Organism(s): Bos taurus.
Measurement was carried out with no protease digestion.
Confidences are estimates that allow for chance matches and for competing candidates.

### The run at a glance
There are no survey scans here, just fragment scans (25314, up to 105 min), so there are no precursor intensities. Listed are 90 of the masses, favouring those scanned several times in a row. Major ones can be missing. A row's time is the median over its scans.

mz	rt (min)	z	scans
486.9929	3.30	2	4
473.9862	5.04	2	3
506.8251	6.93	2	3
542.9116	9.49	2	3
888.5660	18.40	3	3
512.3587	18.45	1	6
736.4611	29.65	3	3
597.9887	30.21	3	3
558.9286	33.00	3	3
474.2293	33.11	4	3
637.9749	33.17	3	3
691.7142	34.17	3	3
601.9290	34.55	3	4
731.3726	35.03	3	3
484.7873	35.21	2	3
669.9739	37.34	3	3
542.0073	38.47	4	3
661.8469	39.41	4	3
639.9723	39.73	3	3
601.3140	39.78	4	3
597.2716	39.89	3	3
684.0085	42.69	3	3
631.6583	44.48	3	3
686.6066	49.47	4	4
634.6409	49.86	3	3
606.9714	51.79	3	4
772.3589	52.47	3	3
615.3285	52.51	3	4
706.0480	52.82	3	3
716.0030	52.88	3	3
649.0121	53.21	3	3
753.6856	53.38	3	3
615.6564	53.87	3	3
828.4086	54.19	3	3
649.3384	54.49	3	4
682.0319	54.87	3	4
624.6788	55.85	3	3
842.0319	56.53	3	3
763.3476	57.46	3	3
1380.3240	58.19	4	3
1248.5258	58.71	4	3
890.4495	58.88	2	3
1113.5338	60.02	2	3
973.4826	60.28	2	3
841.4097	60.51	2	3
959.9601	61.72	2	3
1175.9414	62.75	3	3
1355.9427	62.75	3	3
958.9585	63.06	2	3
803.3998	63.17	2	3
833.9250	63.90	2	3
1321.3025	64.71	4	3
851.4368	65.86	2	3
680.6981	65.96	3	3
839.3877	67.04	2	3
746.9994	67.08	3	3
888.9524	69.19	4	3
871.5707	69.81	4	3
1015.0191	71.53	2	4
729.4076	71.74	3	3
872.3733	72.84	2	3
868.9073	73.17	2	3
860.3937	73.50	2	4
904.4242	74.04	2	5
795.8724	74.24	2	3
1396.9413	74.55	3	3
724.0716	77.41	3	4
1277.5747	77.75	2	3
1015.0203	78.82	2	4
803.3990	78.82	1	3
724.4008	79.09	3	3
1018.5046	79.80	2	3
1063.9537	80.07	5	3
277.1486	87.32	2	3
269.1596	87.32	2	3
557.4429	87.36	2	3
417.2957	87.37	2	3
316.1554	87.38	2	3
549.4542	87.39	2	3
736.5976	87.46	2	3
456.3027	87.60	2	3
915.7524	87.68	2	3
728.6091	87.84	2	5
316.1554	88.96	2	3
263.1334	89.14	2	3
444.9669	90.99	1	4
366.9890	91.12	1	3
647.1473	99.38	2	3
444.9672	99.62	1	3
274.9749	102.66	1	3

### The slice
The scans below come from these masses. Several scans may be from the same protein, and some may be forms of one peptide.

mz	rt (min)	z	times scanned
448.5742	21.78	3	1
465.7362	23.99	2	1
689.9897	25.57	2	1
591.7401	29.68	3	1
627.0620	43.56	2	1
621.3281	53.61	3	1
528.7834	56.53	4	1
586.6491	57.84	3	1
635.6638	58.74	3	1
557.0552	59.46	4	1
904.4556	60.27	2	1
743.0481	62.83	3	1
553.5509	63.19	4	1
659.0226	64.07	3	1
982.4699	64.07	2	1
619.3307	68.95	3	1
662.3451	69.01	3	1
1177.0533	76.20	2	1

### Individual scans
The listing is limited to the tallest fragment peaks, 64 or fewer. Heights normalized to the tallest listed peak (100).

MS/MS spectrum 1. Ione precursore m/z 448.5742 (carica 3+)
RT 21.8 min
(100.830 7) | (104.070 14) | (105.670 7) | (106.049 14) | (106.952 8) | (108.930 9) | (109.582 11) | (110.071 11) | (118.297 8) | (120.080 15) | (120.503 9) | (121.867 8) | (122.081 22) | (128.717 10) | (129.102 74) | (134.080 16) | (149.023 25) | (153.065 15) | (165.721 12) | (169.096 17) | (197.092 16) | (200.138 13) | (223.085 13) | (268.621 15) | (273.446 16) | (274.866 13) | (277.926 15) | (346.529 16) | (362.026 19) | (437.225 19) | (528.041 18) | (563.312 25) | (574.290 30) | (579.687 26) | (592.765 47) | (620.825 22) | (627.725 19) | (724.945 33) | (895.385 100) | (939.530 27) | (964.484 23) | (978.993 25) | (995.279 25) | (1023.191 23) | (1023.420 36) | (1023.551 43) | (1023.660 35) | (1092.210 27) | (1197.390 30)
First choice: no peptide assigned

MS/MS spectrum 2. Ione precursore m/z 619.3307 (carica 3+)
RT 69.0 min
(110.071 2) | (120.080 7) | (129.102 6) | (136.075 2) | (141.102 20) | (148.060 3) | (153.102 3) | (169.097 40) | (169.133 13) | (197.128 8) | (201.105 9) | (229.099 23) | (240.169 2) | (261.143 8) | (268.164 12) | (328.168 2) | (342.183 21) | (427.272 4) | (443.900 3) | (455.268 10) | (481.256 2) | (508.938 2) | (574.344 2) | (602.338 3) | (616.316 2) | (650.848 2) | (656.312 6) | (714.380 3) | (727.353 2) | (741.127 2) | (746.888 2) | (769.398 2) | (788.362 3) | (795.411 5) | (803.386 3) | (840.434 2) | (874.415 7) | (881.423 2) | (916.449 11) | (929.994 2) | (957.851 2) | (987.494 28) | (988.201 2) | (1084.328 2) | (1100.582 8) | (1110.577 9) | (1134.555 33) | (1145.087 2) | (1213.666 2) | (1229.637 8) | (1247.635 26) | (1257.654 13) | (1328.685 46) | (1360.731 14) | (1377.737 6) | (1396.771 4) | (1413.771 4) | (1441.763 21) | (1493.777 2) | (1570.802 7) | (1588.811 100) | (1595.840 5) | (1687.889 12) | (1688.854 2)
First choice: APVPMIIFAKDGHFALE (very high, 99%)
Peak labels: imm. H 110.07, imm. F 120.08, a2 141.10, y1 148.06, b2 169.10, internal PV-CO 169.13, internal PV 197.13, internal PM-CO 201.11, internal PM 229.10, a3 240.17, y2 261.14, b3 268.16, y6-H2O++ 328.17, internal PMI 342.18, internal PMII 455.27, internal PMIIF 602.34, y5 616.32, y7 788.36, y8 916.45, y9 987.49, y10 1134.56, y11-H2O 1229.64, y11 1247.64, y12 1360.73, b13 1377.74, y14-H2O 1570.80, y14 1588.81, b15 1595.84, y15 1687.89

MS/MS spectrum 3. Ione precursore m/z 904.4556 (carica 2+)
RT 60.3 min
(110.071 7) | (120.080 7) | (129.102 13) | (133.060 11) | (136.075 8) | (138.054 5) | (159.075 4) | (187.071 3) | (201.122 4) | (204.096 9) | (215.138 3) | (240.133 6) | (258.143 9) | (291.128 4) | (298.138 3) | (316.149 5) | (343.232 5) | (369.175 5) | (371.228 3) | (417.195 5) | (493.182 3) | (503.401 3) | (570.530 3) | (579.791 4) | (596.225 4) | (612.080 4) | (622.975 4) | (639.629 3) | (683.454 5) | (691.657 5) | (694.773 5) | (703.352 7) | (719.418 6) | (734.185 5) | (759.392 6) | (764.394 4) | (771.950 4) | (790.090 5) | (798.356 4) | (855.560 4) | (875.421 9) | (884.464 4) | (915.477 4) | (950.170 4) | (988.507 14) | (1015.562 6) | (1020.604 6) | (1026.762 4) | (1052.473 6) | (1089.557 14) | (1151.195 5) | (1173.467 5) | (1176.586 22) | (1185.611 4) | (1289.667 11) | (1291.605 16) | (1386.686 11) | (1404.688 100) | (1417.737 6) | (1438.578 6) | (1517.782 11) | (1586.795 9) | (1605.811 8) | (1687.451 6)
First choice: LPSEREYITSLDLSAN (very high, 98%)
Peak labels: y1 133.06, imm. Y 136.08, internal SA 159.08, y2-NH3 187.07, internal SL 201.12, y2 204.10, internal IT 215.14, y3 291.13, internal SLD-H2O 298.14, internal SLD 316.15, internal TSLD 417.20, b10-H2O++ 579.79, b13++ 759.39, b7 875.42, y9-H2O 915.48, b8 988.51, b9 1089.56, b10 1176.59, b11 1289.67, b12-H2O 1386.69, b12 1404.69, b13 1517.78, b14-H2O 1586.80

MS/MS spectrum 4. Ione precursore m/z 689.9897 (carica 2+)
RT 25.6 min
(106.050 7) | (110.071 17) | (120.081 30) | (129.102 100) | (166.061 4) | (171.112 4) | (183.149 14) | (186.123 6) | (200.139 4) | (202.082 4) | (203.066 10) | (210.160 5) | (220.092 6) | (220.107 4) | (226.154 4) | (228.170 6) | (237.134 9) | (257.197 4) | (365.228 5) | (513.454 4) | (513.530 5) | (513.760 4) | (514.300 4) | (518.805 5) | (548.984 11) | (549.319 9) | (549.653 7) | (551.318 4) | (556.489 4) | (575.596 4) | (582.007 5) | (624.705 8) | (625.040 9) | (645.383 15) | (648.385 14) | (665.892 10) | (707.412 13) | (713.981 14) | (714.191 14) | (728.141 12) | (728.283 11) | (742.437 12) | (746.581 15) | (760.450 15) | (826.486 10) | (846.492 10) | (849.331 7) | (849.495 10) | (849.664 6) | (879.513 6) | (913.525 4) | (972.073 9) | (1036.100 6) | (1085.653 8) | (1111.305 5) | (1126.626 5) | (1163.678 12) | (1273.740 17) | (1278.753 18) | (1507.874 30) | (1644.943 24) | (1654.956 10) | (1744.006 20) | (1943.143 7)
First choice: unassigned

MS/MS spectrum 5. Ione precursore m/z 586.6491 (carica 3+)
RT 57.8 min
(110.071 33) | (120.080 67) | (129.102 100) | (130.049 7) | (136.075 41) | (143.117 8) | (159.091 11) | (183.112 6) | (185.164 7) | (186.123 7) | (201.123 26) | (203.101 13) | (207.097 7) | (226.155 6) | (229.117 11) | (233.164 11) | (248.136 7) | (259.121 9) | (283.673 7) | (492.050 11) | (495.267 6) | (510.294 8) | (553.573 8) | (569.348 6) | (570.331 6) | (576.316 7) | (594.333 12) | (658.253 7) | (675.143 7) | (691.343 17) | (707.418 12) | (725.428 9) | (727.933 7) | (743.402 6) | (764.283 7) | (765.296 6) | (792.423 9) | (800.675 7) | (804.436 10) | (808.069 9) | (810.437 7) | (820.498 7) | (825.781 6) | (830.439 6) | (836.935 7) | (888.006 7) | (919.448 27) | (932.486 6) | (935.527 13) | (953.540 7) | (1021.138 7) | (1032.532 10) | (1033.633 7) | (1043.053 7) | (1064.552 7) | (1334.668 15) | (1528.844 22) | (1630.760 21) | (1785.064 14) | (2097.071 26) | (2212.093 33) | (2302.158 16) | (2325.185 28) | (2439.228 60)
First choice: no peptide assigned

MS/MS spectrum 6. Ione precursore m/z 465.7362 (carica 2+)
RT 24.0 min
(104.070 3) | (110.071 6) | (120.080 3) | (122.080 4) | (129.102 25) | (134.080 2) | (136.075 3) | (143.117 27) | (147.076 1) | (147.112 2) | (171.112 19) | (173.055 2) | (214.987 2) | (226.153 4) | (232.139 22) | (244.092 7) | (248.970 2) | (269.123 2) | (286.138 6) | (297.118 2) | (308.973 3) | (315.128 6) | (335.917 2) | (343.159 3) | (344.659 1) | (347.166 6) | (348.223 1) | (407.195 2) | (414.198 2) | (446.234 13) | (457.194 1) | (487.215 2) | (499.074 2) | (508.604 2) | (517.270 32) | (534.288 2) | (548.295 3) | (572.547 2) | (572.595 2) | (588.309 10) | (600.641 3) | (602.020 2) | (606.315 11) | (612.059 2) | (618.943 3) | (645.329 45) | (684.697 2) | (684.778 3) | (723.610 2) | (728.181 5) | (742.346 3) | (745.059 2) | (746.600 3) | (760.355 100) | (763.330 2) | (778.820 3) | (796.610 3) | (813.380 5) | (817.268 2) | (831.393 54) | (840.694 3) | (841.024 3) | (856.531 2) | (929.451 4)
First choice: unassigned

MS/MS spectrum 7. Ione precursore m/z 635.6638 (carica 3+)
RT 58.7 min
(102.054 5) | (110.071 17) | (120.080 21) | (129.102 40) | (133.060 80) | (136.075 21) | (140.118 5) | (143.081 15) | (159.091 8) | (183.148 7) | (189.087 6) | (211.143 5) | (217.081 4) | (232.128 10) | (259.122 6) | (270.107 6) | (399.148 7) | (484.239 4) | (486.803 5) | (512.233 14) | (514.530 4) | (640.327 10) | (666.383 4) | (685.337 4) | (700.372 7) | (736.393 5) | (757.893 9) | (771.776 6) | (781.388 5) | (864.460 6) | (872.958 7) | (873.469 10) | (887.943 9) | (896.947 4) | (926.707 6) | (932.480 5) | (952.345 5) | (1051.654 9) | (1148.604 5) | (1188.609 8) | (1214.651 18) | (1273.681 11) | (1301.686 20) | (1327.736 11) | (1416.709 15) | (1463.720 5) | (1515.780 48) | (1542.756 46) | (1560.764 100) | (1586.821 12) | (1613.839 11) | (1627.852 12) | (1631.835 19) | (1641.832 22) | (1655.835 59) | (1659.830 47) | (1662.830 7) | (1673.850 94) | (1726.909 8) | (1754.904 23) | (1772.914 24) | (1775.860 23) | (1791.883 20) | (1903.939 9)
First choice: IPGDELKWKFISDGSVN (very high, 98%)
Peak labels: imm. E 102.05, imm. F 120.08, y1 133.06, imm. W 159.09, a2 183.15, b2 211.14, y2 232.13, internal PGD 270.11, internal PGDE 399.15, a5 484.24, b5 512.23, internal PGDELK 640.33, b10 1214.65, b11 1327.74, b14 1586.82, b15-H2O 1655.84, b15 1673.85, b16-H2O 1754.90, b16 1772.91, y16 1791.88

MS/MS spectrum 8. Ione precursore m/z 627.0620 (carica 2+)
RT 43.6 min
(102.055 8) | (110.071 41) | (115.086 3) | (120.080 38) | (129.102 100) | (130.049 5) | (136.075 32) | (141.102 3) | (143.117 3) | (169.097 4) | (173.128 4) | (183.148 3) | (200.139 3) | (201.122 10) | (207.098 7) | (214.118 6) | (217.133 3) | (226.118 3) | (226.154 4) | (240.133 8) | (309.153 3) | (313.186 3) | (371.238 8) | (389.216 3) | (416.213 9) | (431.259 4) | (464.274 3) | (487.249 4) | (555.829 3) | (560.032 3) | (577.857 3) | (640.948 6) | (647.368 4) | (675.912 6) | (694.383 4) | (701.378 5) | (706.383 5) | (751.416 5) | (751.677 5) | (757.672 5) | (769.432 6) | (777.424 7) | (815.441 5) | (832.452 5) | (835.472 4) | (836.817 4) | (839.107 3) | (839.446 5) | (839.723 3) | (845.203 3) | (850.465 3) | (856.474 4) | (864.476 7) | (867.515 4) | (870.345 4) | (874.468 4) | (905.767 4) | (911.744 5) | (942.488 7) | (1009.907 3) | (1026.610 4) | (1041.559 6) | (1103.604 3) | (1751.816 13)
First choice: unassigned

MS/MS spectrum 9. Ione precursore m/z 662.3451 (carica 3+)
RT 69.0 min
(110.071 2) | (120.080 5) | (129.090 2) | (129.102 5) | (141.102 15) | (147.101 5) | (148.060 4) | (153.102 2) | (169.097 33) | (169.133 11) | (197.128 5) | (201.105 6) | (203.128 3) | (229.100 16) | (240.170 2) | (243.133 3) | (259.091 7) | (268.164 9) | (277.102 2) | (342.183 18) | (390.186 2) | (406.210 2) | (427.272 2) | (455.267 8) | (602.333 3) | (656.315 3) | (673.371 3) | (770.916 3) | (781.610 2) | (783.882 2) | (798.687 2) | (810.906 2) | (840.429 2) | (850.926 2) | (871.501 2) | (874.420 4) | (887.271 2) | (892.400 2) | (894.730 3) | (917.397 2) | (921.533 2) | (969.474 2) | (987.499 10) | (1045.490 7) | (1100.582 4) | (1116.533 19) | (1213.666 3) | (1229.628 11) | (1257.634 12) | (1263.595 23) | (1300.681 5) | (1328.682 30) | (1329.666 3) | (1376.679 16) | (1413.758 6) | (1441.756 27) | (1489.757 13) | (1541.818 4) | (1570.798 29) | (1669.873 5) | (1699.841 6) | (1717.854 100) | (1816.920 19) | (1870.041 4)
Relative to scan 2, the neutral mass is about 129.04 Da heavier. Shared peaks include scan 2's b2, b3 and y1. Shifted by that mass: that scan's y2 to 390.19 (y3 here), y7 to 917.40 (y8 here), y8 to 1045.49 (y9 here), y9 to 1116.53 (y10 here), y10 to 1263.60 (y11 here).
First choice: APVPMIIFAKDGHFALEE (very high, 99%)
Peak labels: imm. H 110.07, imm. F 120.08, a2 141.10, y1 148.06, b2 169.10, internal PV-CO 169.13, internal PV 197.13, internal PM-CO 201.11, internal PM 229.10, a3 240.17, internal LE 243.13, y2-H2O 259.09, b3 268.16, y2 277.10, internal PMI 342.18, y3 390.19, internal PMII 455.27, internal PMIIF 602.33, internal PMIIFA 673.37, y14++ 810.91, y15-NH3++ 850.93, y8 917.40, y9 1045.49, y10 1116.53, y11 1263.60, y12 1376.68, y13 1489.76, y15-H2O 1699.84, y15 1717.85, y16 1816.92

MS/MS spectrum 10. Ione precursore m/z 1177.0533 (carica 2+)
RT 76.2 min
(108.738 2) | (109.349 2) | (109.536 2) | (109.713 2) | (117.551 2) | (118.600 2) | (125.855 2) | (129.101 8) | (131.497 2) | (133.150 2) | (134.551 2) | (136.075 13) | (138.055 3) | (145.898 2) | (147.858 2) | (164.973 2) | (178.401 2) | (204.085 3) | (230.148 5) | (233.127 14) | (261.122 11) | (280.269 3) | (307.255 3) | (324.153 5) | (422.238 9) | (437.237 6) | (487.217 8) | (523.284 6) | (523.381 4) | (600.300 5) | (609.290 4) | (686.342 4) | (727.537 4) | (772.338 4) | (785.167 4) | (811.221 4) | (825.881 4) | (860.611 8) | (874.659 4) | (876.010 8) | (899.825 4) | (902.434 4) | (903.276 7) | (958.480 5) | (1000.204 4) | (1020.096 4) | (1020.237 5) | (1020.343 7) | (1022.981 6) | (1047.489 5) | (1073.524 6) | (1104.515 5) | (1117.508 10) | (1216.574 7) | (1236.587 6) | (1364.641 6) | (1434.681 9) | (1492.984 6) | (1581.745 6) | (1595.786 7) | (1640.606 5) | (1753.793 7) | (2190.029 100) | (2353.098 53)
First choice: YPPEIGDFAFVTDNTYTKFQ (very high, 99%)
Peak labels: imm. Y 136.08, internal TK 230.15, a2 233.13, b2 261.12, internal PPE 324.15, y3 422.24, internal PPEI 437.24, b4 487.22, y4 523.28, b5 600.30, y5 686.34, b7 772.34, y9 1117.51, y10 1216.57, b11 1236.59, y12 1434.68, y13 1581.75, y15 1753.79, y19 2190.03, precursor 2353.10

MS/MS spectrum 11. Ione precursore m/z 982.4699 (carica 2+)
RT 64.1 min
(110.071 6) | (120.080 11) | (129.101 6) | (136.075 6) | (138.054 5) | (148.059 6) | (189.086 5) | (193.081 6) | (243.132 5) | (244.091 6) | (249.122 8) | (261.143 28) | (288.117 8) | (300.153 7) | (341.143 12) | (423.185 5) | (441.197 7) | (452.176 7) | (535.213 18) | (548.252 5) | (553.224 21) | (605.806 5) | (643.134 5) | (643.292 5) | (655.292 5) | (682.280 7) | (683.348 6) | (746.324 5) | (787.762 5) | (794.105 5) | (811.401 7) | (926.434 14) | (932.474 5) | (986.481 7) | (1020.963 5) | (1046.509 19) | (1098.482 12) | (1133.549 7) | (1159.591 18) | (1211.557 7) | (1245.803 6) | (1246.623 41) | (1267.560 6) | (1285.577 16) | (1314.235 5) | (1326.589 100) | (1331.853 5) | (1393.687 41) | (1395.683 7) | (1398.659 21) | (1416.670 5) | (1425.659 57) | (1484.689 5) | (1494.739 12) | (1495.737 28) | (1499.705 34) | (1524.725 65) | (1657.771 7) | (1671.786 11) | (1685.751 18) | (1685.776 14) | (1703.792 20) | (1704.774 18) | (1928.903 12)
First choice: EPDQTFSLNRDLTGELE (very high, 99%)
Peak labels: imm. F 120.08, y1 148.06, y2-H2O 243.13, y2 261.14, internal TGE 288.12, internal GEL 300.15, internal PDQ 341.14, b4-H2O 452.18, y5 548.25, b5-H2O 553.22, b11-H2O++ 643.29, y8 932.47, y9 1046.51, y10 1159.59, y11 1246.62, b11-H2O 1285.58, y12 1393.69, b12-H2O 1398.66, b12 1416.67, y13 1494.74, b13-H2O 1499.71, b15-H2O 1685.78, b15 1703.79
Probably mixed in: TRYYVQDGDLDVVFTSS [z=2] - y2 193.08, y4 441.20, b5 683.35, b7 926.43, b9 1098.48, b10 1211.56, b11 1326.59, b12 1425.66, b13 1524.73, b14 1671.79

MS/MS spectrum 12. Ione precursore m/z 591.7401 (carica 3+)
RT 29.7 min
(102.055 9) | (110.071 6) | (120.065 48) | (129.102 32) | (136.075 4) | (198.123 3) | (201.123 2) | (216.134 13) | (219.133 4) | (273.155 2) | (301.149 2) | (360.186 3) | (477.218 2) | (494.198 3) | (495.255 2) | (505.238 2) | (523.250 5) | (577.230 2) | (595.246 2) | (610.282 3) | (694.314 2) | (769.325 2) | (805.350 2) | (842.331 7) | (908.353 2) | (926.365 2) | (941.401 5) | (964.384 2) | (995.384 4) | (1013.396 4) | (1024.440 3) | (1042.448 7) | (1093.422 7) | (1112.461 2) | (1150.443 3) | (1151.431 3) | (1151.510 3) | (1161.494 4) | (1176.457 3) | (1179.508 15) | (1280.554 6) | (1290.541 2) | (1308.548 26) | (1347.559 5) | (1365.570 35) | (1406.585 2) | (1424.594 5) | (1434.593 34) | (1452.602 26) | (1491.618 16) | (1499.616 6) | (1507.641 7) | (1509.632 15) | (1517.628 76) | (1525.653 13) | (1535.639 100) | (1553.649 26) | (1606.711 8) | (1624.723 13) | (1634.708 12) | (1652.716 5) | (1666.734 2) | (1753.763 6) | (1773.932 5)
First choice: unknown
Several fragments fit a peptide of similar m/z: SKGSYSCEVTHEGSTVT [z=3] - y1 120.07, b2 216.13, y2 219.13, b3 273.16, b4 360.19, b5 523.25, b6 610.28, b8 842.33, b9 941.40, b10 1042.45, b11 1179.51, b12 1308.55, b13 1365.57, b14 1452.60, b15 1553.65, b16 1652.72

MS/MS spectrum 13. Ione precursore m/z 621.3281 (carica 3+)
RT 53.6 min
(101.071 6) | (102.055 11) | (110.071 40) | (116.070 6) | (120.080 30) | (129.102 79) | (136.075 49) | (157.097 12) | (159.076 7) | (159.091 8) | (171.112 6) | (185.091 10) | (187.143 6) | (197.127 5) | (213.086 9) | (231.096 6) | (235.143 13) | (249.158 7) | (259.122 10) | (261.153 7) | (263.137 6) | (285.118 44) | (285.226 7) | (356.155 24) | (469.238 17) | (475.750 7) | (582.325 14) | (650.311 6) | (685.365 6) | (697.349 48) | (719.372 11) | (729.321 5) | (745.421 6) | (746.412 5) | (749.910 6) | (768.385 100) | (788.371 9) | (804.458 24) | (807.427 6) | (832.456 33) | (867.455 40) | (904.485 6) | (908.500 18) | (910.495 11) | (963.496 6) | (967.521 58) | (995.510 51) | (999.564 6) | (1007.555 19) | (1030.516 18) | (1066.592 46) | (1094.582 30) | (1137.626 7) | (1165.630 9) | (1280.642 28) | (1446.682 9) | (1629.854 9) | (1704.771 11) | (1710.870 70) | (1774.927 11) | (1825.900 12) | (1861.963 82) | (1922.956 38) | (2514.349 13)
First choice: SPDKKYIYVADILAHE (very high, 99%)
Peak labels: imm. E 102.06, imm. H 110.07, imm. Y 136.08, a2 157.10, internal VA 171.11, b2 185.09, internal PD 213.09, internal YV-CO 235.14, internal YV 263.14, y2 285.12, y3 356.16, y4 469.24, y5 582.33, y6 697.35, b6 719.37, internal PDKKYI 745.42, y7 768.39, a7 804.46, b7 832.46, y8 867.46, a8 967.52, b8 995.51, y9 1030.52, a9 1066.59, b9 1094.58, a10 1137.63, b10 1165.63, b11 1280.64, y15 1774.93, precursor 1861.96

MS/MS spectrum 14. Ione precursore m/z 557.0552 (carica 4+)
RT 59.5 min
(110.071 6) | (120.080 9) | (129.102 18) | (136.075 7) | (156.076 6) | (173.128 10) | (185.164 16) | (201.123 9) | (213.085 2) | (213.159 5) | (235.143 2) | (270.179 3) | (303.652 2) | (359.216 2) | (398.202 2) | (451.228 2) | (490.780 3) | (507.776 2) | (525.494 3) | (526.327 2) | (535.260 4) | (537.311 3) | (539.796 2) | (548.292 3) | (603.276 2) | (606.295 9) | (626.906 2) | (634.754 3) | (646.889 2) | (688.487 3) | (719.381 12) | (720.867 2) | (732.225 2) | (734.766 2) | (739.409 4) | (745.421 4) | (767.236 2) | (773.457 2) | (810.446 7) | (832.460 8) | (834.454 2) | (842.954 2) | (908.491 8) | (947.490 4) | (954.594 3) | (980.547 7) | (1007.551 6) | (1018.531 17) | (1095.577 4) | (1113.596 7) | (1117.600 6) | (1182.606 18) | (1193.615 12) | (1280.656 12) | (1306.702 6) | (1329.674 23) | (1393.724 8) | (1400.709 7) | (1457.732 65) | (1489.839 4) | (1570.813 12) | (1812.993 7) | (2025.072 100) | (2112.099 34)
First choice: ISPDKKYIYVADILAHEIH (very high, 99%)
Peak labels: imm. H 110.07, imm. Y 136.08, y1 156.08, a2 173.13, b2 201.12, internal PD 213.09, a3 270.18, y5++ 303.65, y3 398.20, internal LAHE 451.23, y4 535.26, y5 606.30, y6 719.38, internal PDKKYI 745.42, b14++ 810.45, b7 832.46, y14++ 842.95, y8 947.49, y9 1018.53, y10 1117.60, y11 1280.66, b12 1393.72, y15 1812.99, y17 2025.07, y18 2112.10

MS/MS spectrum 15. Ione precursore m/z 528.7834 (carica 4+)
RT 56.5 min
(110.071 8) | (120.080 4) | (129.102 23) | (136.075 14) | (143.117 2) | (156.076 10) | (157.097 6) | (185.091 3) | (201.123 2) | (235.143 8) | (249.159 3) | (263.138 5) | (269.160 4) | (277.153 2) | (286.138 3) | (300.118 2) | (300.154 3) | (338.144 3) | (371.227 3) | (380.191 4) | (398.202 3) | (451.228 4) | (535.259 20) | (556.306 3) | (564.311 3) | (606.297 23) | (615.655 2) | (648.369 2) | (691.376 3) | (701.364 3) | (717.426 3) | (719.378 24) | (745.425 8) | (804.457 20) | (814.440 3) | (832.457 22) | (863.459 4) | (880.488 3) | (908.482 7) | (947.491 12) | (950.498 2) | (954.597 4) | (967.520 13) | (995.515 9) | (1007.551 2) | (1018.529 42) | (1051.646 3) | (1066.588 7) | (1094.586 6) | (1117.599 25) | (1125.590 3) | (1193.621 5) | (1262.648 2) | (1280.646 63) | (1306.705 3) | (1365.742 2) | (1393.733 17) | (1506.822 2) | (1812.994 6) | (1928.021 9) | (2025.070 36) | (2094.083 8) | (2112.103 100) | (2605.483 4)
Relative to scan 14, the neutral mass is about 113.09 Da lighter. Shared peaks include scan 14's y3, y4, y5, y8, y9, y10, y15 and y17. Moved by the same mass: that scan's b12 to 1280.65 (b11 here).
First choice: SPDKKYIYVADILAHEIH (very high, 99%)
Peak labels: imm. H 110.07, imm. Y 136.08, y1 156.08, a2 157.10, b2 185.09, internal YV-CO 235.14, internal YI-CO 249.16, internal YV 263.14, y2 269.16, internal YI 277.15, internal VAD 286.14, b3 300.12, internal ADI 300.15, internal AHE 338.14, y3-H2O 380.19, y3 398.20, internal LAHE 451.23, y4 535.26, b5 556.31, y5 606.30, b6-H2O 701.36, internal PDKKYI 745.43, a7 804.46, b7-H2O 814.44, b7 832.46, y8 947.49, a8 967.52, b8 995.52, y9 1018.53, a9 1066.59, b9 1094.59, y10 1117.60, b11-H2O 1262.65, b11 1280.65, a12 1365.74, b12 1393.73, b13 1506.82, y15 1812.99, y16 1928.02, y17 2025.07, precursor 2112.10

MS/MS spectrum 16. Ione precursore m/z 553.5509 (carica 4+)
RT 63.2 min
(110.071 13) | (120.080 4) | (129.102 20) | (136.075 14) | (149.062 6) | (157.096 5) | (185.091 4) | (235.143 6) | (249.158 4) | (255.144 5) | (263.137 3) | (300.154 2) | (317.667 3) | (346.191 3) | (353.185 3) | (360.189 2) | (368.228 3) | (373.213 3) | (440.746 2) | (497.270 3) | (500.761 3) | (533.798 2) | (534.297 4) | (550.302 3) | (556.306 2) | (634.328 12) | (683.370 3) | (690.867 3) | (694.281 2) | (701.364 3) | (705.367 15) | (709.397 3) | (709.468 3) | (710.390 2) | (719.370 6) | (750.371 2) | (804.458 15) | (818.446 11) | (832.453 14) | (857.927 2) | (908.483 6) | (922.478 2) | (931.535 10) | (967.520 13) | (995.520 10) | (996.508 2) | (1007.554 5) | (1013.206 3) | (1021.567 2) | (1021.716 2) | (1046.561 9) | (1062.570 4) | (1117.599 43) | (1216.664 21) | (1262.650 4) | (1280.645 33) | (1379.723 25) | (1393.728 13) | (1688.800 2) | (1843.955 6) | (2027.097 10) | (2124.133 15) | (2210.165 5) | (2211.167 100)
Against scan 15, the neutral mass is about 99.07 Da heavier. Recurring here: that scan's b2, b5, b7, b8, b11 and b12. Shifted by that mass: that scan's y1 to 255.14 (y2 here), y2 to 368.23 (y3 here), y3 to 497.27 (y4 here), y4 to 634.33 (y5 here), y5 to 705.37 (y6 here).
First choice: SPDKKYIYVADILAHEIHV (very high, 99%)
Peak labels: imm. H 110.07, imm. Y 136.08, a2 157.10, b2 185.09, internal YV-CO 235.14, y2 255.14, internal YV 263.14, internal ADI 300.15, y5++ 317.67, y6++ 353.19, b6++ 360.19, y3 368.23, y4 497.27, y10-H2O++ 550.30, b5 556.31, y5 634.33, b6-H2O 701.36, y6 705.37, b6 719.37, a7 804.46, y7 818.45, b7 832.45, b16++ 922.48, y8 931.54, a8 967.52, b8 995.52, y9 1046.56, y18++ 1062.57, y10 1117.60, y11 1216.66, b11 1280.65, y12 1379.72, b12 1393.73, b16 1843.96, y17 2027.10, y18 2124.13, precursor 2211.17

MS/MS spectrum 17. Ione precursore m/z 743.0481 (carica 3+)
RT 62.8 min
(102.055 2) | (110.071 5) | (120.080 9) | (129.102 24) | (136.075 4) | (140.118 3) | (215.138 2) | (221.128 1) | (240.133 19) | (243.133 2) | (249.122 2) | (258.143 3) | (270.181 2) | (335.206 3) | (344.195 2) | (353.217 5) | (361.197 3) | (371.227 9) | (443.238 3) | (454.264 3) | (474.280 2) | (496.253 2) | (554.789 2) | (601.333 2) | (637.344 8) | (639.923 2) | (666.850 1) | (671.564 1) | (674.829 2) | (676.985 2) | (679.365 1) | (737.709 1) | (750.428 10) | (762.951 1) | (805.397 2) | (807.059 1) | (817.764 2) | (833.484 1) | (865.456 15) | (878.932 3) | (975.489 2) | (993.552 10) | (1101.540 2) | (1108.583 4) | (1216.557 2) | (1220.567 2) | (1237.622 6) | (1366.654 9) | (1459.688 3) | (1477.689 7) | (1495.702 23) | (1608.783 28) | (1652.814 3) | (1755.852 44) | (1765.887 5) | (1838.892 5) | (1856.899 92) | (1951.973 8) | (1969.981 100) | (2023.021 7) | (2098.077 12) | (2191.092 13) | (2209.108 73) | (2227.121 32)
First choice: EKLTFLEEEDKDLYIRW (very high, 99%)
Peak labels: a1 102.06, imm. F 120.08, imm. Y 136.08, internal LT 215.14, internal TF-CO 221.13, b2-H2O 240.13, internal LE 243.13, internal TF 249.12, b2 258.14, b3-H2O 353.22, y2 361.20, b3 371.23, b4-H2O 454.26, y3 474.28, y8++ 554.79, b5-H2O 601.33, y4 637.34, y10-H2O++ 674.83, y5 750.43, y6 865.46, y7 993.55, b9-H2O 1101.54, y8 1108.58, b10-H2O 1216.56, y9 1237.62, y10 1366.65, b12-H2O 1459.69, b12 1477.69, y11 1495.70, y12 1608.78, y13 1755.85, y14-H2O 1838.89, y14 1856.90, y15-H2O 1951.97, y15 1969.98, b16 2023.02, y16 2098.08, precursor 2227.12

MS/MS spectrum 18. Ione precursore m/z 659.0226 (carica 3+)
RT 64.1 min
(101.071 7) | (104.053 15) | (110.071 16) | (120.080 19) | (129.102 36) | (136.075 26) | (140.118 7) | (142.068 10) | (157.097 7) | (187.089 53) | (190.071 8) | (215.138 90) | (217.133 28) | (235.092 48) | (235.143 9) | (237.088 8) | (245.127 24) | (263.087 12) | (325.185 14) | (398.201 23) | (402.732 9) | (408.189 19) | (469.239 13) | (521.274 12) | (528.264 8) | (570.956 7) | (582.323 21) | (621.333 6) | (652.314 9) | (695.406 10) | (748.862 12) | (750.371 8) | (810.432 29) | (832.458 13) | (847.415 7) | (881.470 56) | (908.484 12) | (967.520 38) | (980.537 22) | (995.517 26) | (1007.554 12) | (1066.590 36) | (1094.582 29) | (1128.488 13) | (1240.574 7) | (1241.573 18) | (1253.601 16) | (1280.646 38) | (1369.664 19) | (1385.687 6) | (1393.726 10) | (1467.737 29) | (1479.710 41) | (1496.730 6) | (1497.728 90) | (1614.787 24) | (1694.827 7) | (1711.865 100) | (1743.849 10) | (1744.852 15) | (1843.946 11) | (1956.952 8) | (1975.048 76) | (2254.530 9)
Compared with scan 13, this peptide measures about 113.08 Da heavier. Recurring here: scan 13's b7, b8, b9 and b11. Shifted by that mass: that scan's y2 to 398.20 (y3 here), y3 to 469.24 (y4 here), y4 to 582.32 (y5 here), y5 to 695.41 (y6 here), y6 to 810.43 (y7 here).
First choice: SPDKKYIYVADILAHEI (very high, 99%)
Peak labels: imm. H 110.07, imm. Y 136.08, a2 157.10, y3 398.20, y4 469.24, y5 582.32, y6 695.41, y7 810.43, b7 832.46, y8 881.47, a8 967.52, y9 980.54, b8 995.52, a9 1066.59, b9 1094.58, b11 1280.65, b12 1393.73, b16 1843.95, precursor 1975.05

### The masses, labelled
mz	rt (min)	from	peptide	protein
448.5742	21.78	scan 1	unlabelled	-
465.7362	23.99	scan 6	unlabelled	-
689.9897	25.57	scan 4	unlabelled	-
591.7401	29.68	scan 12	unlabelled	-
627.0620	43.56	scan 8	unlabelled	-
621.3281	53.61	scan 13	SPDKKYIYVADILAHE	PON2
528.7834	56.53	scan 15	SPDKKYIYVADILAHEIH	PON2
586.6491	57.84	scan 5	unlabelled	-
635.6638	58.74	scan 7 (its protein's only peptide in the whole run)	IPGDELKWKFISDGSVN	HERC2 (rests on one peptide)
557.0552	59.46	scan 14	ISPDKKYIYVADILAHEIH	PON2
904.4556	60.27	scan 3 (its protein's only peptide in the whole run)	LPSEREYITSLDLSAN	LRRK2 (rests on one peptide)
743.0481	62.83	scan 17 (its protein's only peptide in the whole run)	EKLTFLEEEDKDLYIRW	DPP3 (rests on one peptide)
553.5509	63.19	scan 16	SPDKKYIYVADILAHEIHV	PON2
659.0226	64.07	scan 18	SPDKKYIYVADILAHEI	PON2
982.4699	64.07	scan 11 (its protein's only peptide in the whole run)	EPDQTFSLNRDLTGELE	PITHD1 (rests on one peptide)
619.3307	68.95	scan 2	APVPMIIFAKDGHFALE	UROD
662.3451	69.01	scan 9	APVPMIIFAKDGHFALEE	UROD
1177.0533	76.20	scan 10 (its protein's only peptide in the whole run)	YPPEIGDFAFVTDNTYTKFQ	CCNB1 (rests on one peptide)

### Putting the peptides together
- Scans 2 and 9: 2 peptides of Uroporphyrinogen decarboxylase (UROD, A0AAA9RWR1). These scans cover residues 254-271 of its 367 residues.
- Scans 13, 14, 15, 16 and 18: 5 peptides of Serum paraoxonase/arylesterase 2 (PON2, Q58DS7). These scans cover residues 227-246 of its 354 residues.